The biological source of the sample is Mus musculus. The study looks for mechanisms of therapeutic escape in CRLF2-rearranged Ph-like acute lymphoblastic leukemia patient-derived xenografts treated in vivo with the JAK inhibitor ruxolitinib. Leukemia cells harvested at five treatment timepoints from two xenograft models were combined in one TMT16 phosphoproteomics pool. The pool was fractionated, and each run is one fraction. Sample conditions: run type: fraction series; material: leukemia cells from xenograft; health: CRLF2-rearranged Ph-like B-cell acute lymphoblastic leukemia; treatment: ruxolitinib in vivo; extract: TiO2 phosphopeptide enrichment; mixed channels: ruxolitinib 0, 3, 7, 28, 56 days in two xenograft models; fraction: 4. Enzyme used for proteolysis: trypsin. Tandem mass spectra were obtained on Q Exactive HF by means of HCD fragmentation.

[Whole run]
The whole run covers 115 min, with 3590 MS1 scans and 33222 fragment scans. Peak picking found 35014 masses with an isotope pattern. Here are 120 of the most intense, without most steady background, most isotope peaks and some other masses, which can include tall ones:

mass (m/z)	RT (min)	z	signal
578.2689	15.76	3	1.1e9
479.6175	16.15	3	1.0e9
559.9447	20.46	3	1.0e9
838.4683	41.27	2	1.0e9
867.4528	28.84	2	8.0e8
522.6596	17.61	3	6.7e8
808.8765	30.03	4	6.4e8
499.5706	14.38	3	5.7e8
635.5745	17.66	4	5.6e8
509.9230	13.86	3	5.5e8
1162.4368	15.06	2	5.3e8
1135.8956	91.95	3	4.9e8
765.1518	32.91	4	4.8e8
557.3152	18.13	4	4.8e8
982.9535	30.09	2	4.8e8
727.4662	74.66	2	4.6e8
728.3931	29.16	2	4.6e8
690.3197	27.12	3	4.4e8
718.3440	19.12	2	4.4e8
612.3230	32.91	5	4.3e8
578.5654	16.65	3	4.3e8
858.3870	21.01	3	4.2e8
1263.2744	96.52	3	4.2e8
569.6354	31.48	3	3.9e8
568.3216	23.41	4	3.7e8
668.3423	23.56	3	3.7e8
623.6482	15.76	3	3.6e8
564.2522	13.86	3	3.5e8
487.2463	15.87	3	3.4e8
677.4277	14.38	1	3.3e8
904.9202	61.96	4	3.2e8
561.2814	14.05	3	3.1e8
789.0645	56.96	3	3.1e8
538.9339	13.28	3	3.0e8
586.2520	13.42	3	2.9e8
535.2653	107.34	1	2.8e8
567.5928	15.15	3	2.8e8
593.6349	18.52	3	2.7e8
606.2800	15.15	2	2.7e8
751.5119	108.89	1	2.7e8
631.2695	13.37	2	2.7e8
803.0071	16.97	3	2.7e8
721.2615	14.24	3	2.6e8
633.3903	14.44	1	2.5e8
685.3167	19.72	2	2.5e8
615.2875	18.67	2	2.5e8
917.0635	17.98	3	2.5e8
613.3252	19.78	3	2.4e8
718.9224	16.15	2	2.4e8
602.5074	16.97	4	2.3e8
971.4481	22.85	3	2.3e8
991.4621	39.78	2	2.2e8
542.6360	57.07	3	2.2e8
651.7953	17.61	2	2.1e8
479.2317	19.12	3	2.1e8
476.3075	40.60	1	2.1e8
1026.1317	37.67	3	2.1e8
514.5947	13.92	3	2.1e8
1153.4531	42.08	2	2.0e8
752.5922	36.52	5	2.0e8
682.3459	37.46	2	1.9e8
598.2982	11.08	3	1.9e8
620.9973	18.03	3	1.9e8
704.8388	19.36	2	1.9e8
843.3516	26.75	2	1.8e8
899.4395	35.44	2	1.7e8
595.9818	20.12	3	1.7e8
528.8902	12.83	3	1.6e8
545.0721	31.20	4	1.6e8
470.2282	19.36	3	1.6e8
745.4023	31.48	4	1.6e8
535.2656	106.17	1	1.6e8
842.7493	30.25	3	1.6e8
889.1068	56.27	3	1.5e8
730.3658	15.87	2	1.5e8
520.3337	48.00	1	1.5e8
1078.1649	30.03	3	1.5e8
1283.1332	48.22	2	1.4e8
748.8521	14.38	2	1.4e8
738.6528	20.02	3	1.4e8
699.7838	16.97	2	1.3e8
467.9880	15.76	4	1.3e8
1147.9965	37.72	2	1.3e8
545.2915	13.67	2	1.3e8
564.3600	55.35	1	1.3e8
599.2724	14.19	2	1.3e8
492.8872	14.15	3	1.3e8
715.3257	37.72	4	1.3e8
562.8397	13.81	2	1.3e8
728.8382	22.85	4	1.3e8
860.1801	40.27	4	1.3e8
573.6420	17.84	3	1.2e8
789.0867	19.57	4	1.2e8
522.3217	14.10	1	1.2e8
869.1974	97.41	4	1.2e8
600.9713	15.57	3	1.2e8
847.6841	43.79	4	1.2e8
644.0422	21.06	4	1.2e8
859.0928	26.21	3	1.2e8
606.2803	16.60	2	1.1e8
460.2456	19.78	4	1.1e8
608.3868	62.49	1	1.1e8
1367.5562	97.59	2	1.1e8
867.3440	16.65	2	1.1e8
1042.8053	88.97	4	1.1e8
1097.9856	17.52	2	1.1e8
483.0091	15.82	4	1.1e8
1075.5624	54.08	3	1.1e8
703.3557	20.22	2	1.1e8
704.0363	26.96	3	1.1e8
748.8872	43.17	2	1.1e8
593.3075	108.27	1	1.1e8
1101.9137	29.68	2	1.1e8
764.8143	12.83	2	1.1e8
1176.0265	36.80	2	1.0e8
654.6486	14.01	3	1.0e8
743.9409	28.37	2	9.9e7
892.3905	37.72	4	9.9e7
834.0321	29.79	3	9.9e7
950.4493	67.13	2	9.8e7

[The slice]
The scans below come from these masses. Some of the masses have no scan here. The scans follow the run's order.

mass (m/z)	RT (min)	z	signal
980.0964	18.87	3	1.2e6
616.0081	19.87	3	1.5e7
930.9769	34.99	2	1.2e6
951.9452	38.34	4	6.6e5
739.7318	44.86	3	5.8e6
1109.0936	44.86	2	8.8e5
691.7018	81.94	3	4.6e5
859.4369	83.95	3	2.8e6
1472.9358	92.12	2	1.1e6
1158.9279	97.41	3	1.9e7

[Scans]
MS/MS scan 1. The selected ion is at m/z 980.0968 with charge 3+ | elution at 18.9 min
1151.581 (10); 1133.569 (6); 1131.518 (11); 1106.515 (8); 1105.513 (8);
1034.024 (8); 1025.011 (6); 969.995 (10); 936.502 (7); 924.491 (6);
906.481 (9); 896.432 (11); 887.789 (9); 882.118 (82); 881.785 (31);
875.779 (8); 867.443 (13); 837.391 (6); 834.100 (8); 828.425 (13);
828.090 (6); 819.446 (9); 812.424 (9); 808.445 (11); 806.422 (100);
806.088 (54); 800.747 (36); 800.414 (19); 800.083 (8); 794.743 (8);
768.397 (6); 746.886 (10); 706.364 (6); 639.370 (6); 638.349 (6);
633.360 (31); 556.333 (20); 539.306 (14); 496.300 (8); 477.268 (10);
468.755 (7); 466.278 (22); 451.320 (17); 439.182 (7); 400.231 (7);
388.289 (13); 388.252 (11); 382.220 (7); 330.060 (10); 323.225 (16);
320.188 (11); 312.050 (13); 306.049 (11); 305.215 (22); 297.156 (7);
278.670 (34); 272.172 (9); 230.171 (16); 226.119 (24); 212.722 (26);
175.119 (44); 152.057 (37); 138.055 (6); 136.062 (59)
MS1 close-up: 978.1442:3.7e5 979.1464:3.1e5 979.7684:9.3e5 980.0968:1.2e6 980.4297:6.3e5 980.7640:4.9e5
Shortlist: no reliable match

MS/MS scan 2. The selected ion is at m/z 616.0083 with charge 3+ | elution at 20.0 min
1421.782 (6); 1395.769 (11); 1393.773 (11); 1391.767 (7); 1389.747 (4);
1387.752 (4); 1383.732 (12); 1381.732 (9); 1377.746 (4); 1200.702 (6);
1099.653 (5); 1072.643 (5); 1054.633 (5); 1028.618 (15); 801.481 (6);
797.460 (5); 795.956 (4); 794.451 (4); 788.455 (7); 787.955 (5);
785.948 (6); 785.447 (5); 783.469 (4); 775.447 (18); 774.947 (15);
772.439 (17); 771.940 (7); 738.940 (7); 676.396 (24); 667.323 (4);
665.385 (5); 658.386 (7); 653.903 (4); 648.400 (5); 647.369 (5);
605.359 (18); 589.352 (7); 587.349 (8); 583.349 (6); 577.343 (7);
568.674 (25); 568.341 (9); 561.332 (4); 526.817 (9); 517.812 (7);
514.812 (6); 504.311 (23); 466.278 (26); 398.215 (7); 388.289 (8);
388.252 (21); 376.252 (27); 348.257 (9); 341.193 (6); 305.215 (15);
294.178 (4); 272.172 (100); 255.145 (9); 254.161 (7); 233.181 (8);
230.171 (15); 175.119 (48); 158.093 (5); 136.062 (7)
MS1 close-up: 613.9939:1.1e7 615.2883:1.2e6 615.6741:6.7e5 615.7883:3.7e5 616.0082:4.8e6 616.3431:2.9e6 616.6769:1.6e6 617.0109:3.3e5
Shortlist:
  (tmtpro)-AQTAPTK(tmtpro)TS(ph)PR (confidence 0.90)
Labelled peaks: [(158.093, "y(1)-NH3+"), (175.119, "y(1)+"), (254.161, "y(2)-H2O+"), (255.145, "y(2)-NH3+"), (272.172, "y(2)+"), (305.215, "cleaved tag"), (341.193, "y(3)-H3PO4+"), (348.257, "a(1)+"), (376.252, "b(1)+"), (504.311, "b(2)+"), (583.349, "prec-H3PO4+++"), (587.349, "b(3)-H2O+"), (605.359, "b(3)+"), (648.400, "a(4)+"), (653.903, "b(7)++"), (658.386, "b(4)-H2O+"), (676.396, "b(4)+"), (738.940, "b(9)-H3PO4++"), (1072.643, "y(7)-H3PO4+")]

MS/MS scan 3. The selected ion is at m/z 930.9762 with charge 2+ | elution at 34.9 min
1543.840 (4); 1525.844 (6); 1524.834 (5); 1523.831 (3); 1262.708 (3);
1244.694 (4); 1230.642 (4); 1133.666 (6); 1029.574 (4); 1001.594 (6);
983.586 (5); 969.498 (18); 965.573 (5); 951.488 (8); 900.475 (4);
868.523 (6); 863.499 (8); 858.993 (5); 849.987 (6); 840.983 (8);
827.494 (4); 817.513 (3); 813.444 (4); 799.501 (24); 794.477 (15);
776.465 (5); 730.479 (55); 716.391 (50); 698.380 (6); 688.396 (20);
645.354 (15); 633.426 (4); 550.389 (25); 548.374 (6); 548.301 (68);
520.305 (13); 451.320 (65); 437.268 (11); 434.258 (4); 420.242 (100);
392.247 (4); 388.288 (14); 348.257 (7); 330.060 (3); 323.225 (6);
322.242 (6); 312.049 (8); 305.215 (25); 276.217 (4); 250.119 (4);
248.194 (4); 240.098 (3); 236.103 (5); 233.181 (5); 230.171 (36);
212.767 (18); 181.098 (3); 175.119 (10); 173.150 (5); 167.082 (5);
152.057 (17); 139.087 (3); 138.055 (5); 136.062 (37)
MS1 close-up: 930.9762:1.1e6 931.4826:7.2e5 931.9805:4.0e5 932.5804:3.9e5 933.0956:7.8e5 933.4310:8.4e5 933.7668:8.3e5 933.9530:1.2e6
Shortlist:
  (tmtpro)-DQPAPSS(ph)PM(ox)VK(tmtpro) (confidence 0.98)
Labelled peaks: [(305.215, "cleaved tag"), (392.247, "a(1)+"), (420.242, "b(1)+"), (451.320, "y(1)+"), (520.305, "a(2)+"), (548.301, "b(2)+"), (550.389, "y(2)+"), (633.426, "y(3)-CH4SO+"), (645.354, "b(3)+"), (688.396, "a(4)+"), (698.380, "b(4)-H2O+"), (716.391, "b(4)+"), (730.479, "y(4)-CH4SO+"), (776.465, "y(4)-H2O+"), (794.477, "y(4)+"), (813.444, "b(5)+"), (863.499, "y(5)-H3PO4+"), (900.475, "b(6)+"), (969.498, "b(7)-H3PO4+")]

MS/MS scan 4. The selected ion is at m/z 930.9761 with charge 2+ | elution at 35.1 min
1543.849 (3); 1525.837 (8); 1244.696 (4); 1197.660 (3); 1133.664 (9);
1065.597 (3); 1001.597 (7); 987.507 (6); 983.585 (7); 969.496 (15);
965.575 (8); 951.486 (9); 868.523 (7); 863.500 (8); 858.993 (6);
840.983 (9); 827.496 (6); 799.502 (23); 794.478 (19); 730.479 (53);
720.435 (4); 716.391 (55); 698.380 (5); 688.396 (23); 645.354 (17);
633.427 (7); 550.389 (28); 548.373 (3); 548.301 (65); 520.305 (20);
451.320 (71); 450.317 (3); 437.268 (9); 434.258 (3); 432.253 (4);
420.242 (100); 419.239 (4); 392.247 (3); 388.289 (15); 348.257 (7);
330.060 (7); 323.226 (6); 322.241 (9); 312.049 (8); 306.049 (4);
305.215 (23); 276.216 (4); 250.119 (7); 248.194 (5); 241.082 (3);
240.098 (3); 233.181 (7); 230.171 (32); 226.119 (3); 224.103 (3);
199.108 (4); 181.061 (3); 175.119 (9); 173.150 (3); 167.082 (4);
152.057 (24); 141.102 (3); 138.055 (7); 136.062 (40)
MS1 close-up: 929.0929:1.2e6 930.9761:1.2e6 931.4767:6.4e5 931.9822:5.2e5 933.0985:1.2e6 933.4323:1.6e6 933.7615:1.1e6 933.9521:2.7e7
The same precursor as scan 3 and at about the same time. Shared peaks include scan 3's b(1)+, b(2)+, b(3)+, b(4)+, y(1)+, y(2)+ and y(4)+.
Shortlist:
  (tmtpro)-DQPAPSS(ph)PM(ox)VK(tmtpro) (confidence 0.95)
Labelled peaks: [(226.119, "int. QP"), (305.215, "cleaved tag"), (392.247, "a(1)+"), (420.242, "b(1)+"), (432.253, "y(5)-H3PO4++"), (451.320, "y(1)+"), (520.305, "a(2)+"), (548.301, "b(2)+"), (550.389, "y(2)+"), (633.427, "y(3)-CH4SO+"), (645.354, "b(3)+"), (688.396, "a(4)+"), (698.380, "b(4)-H2O+"), (716.391, "b(4)+"), (730.479, "y(4)-CH4SO+"), (794.478, "y(4)+"), (863.500, "y(5)-H3PO4+"), (969.496, "b(7)-H3PO4+")]

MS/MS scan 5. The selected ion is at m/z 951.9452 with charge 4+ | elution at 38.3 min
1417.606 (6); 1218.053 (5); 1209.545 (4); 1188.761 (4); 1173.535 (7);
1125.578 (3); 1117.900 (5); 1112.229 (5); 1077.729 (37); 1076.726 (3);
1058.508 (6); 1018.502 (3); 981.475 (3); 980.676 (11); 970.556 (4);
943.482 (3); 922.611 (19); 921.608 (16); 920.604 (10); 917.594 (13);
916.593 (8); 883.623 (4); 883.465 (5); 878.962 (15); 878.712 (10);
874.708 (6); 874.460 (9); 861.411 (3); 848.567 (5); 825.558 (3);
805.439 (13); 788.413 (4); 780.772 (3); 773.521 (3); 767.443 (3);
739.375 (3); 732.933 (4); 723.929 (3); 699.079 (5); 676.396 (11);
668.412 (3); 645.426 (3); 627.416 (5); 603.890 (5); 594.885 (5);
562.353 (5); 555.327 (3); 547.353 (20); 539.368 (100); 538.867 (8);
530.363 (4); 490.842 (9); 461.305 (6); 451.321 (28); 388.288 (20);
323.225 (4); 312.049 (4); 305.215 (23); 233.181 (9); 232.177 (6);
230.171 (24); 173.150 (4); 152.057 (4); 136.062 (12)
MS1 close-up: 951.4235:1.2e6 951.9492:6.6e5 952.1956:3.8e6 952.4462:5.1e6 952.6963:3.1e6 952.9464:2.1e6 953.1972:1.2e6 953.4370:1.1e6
Shortlist: no reliable match

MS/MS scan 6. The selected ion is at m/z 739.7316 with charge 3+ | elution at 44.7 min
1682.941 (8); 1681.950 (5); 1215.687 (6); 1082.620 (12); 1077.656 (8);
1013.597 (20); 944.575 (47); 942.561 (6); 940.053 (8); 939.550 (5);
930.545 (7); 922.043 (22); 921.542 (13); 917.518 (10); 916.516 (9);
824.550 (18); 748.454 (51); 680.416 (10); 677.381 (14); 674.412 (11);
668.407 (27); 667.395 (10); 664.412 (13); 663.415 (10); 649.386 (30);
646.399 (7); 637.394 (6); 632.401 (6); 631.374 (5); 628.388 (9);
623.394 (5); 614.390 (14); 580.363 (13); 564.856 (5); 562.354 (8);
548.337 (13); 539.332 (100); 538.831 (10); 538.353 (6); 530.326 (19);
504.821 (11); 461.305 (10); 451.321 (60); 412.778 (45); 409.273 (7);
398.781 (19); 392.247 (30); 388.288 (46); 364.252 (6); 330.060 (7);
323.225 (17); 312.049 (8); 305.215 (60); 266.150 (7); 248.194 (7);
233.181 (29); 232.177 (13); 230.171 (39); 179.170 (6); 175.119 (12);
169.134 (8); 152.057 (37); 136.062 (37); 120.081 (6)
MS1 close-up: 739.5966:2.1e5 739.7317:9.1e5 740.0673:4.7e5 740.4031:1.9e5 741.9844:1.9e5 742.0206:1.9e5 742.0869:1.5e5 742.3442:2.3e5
Shortlist:
  (tmtpro)-SK(tmtpro)PSS(ph)PVVS(ph)EK(tmtpro) (confidence 0.98)
Labelled peaks: [(305.215, "cleaved tag"), (364.252, "a(1)+"), (392.247, "b(1)+"), (412.778, "b(2)++"), (451.321, "y(1)+"), (461.305, "b(3)++"), (504.821, "b(4)++"), (539.332, "b(5)-H3PO4++"), (562.354, "y(2)-H2O+"), (580.363, "y(2)+"), (637.394, "b(7)-H3PO4++"), (649.386, "y(3)-H3PO4+"), (677.381, "b(7)-H2O++"), (748.454, "y(4)-H3PO4+"), (824.550, "b(2)+"), (944.575, "y(6)-H3PO4+"), (1077.656, "b(5)-H3PO4+")]

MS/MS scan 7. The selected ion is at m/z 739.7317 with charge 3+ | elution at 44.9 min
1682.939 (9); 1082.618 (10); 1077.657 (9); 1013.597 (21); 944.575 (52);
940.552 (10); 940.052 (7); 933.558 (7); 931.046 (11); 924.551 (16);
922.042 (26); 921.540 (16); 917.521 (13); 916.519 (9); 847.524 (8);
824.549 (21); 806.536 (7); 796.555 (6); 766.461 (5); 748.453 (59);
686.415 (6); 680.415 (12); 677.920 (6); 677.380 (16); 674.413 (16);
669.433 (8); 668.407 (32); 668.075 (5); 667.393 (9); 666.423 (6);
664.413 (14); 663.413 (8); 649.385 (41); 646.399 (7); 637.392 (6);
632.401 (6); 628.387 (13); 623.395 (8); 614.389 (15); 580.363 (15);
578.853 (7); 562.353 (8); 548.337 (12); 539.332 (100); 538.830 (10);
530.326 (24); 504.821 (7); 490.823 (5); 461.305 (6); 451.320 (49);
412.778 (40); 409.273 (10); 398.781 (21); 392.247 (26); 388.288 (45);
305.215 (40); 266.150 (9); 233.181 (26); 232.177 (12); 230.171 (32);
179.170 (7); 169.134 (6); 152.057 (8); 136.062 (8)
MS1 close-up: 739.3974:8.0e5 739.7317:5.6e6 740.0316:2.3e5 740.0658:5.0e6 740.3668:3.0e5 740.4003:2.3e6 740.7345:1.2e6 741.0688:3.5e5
Same precursor as scan 6 and at about the same time. The peaks in common include scan 6's b(1)+, b(2)+, b(2)++, b(3)++, b(4)++, y(1)+ and y(2)+.
Shortlist:
  (tmtpro)-SK(tmtpro)PSS(ph)PVVS(ph)EK(tmtpro) (confidence 0.98)
Labelled peaks: [(305.215, "cleaved tag"), (392.247, "b(1)+"), (412.778, "b(2)++"), (451.320, "y(1)+"), (461.305, "b(3)++"), (504.821, "b(4)++"), (539.332, "b(5)-H3PO4++"), (562.353, "y(2)-H2O+"), (580.363, "y(2)+"), (637.392, "b(7)-H3PO4++"), (649.385, "y(3)-H3PO4+"), (677.380, "b(7)-H2O++"), (748.453, "y(4)-H3PO4+"), (796.555, "a(2)+"), (806.536, "b(2)-H2O+"), (824.549, "b(2)+"), (847.524, "y(5)-H3PO4+"), (944.575, "y(6)-H3PO4+"), (1077.657, "b(5)-H3PO4+")]

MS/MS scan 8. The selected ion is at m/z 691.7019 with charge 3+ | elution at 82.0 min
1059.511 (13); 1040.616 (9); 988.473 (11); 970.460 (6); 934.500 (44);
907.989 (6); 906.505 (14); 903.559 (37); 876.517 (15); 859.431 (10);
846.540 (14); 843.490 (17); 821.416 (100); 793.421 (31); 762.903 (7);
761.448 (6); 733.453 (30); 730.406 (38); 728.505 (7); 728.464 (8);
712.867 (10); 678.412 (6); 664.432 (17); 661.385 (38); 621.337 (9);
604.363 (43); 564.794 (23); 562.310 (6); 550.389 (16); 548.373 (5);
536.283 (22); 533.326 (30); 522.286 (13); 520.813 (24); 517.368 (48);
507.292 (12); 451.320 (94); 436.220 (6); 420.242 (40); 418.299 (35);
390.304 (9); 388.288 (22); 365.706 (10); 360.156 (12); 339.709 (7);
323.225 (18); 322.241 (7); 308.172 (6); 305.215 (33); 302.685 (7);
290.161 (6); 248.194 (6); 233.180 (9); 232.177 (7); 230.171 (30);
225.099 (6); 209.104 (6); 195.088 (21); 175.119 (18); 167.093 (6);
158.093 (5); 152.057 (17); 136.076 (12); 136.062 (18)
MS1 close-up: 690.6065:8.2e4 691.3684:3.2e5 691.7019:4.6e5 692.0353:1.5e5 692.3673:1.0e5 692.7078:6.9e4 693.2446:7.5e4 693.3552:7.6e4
Shortlist:
  (tmtpro)-DLAGC(cam)IHGLS(ph)NVK(tmtpro) via the M+1 peak (confidence 0.99)
Labelled peaks: [(167.093, "int. HG-CO"), (195.088, "int. HG"), (305.215, "cleaved tag"), (308.172, "int. IHG"), (420.242, "b(1)+"), (451.320, "y(1)+"), (520.813, "y(7)-H3PO4++"), (533.326, "b(2)+"), (536.283, "b(7)++"), (550.389, "y(2)+"), (564.794, "b(8)++"), (604.363, "b(3)+"), (621.337, "b(9)++"), (661.385, "b(4)+"), (664.432, "y(3)+"), (712.867, "b(11)-H3PO4++"), (733.453, "y(4)-H3PO4+"), (793.421, "a(5)+"), (821.416, "b(5)+"), (846.540, "y(5)-H3PO4+"), (903.559, "y(6)-H3PO4+"), (906.505, "a(6)+"), (934.500, "b(6)+"), (1040.616, "y(7)-H3PO4+")]

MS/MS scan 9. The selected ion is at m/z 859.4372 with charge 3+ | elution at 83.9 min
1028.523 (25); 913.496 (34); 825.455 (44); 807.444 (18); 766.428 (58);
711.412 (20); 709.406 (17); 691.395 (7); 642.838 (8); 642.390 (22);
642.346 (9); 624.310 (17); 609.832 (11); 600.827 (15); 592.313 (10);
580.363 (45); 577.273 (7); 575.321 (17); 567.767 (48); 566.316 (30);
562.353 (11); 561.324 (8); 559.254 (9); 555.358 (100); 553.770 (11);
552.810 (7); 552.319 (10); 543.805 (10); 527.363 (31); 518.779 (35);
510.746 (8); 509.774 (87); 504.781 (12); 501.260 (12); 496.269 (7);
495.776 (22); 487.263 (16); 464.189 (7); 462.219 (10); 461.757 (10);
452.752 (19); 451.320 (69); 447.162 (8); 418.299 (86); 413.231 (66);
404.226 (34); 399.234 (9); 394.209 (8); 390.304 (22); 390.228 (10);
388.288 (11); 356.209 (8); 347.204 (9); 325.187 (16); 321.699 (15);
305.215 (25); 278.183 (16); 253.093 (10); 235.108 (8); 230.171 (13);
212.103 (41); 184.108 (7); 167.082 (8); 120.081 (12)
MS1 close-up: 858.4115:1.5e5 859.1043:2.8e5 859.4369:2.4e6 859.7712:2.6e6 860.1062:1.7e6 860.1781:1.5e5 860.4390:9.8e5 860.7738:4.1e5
Shortlist:
  (tmtpro)-LHSS(ph)NPNLSTLDFGEEK(tmtpro) (confidence 0.99)
Labelled peaks: [(120.081, "immonium F"), (184.108, "int. NP-CO"), (212.103, "int. NP"), (278.183, "b(2)++"), (305.215, "cleaved tag"), (321.699, "b(3)++"), (325.187, "int. PNL"), (356.209, "b(4)-H3PO4++"), (390.304, "a(1)+"), (413.231, "b(5)-H3PO4++"), (418.299, "b(1)+"), (451.320, "y(1)+"), (461.757, "b(6)-H3PO4++"), (462.219, "b(5)++"), (510.746, "b(6)++"), (518.779, "b(7)-H3PO4++"), (527.363, "a(2)+"), (555.358, "b(2)+"), (559.254, "b(7)-NH3++"), (562.353, "y(2)-H2O+"), (567.767, "b(7)++"), (575.321, "b(8)-H3PO4++"), (580.363, "y(2)+"), (624.310, "b(8)++"), (642.390, "b(3)+"), (691.395, "y(3)-H2O+"), (709.406, "y(3)+"), (711.412, "b(4)-H3PO4+"), (766.428, "y(4)+"), (825.455, "b(5)-H3PO4+"), (913.496, "y(5)+"), (1028.523, "y(6)+")]

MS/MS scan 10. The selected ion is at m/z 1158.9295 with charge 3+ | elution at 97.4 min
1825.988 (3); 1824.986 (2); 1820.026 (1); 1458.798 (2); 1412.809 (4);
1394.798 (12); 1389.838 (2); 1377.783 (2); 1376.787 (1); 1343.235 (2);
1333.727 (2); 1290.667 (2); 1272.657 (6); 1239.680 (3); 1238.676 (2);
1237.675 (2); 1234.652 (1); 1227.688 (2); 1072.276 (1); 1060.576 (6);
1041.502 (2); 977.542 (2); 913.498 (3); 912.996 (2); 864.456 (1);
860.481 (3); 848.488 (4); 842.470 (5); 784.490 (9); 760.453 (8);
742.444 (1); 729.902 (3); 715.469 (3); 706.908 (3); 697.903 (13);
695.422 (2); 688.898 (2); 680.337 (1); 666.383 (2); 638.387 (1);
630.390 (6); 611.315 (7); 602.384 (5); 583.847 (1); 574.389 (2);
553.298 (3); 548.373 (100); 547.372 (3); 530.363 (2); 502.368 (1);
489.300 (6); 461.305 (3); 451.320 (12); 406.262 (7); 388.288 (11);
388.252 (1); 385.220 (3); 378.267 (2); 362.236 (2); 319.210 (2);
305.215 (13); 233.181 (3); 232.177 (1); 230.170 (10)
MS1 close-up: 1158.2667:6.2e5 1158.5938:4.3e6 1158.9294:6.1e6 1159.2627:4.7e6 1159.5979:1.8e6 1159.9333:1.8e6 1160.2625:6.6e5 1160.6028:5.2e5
Shortlist:
  (tmtpro)-TM(ox)IIS(ph)PERLDPFADGGK(tmtpro)T(ph)PDPK(tmtpro) via the M+1 peak (confidence 0.90)
Labelled peaks: [(305.215, "cleaved tag"), (378.267, "a(1)+"), (385.220, "int. RLD"), (406.262, "b(1)+"), (451.320, "y(1)+"), (489.300, "b(2)-CH4SO+"), (530.363, "y(2)-H2O+"), (548.373, "y(2)+"), (553.298, "b(2)+"), (602.384, "b(3)-CH4SO+"), (611.315, "int. PERLD"), (638.387, "a(3)+"), (666.383, "b(3)+"), (695.422, "y(8)-H3PO4++"), (715.469, "b(4)-CH4SO+"), (729.902, "b(10)-H3PO4++"), (742.444, "y(4)-H2O+"), (760.453, "y(4)+"), (848.488, "b(5)-H3PO4+"), (1389.838, "y(8)-H3PO4+"), (1458.798, "b(10)-H3PO4+"), (1820.026, "y(12)-H3PO4+")]

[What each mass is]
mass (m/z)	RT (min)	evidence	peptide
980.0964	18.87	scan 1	no label
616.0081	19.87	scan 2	(tmtpro)-AQTAPTK(tmtpro)TS(ph)PR
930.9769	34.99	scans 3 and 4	(tmtpro)-DQPAPSS(ph)PM(ox)VK(tmtpro)
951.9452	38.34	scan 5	no label
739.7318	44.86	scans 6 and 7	(tmtpro)-SK(tmtpro)PSS(ph)PVVS(ph)EK(tmtpro)
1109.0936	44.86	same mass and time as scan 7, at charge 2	(tmtpro)-SK(tmtpro)PSS(ph)PVVS(ph)EK(tmtpro)
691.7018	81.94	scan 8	(tmtpro)-DLAGC(cam)IHGLS(ph)NVK(tmtpro) via the M+1 peak
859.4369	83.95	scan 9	(tmtpro)-LHSS(ph)NPNLSTLDFGEEK(tmtpro)
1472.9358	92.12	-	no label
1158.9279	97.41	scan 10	(tmtpro)-TM(ox)IIS(ph)PERLDPFADGGK(tmtpro)T(ph)PDPK(tmtpro) via the M+1 peak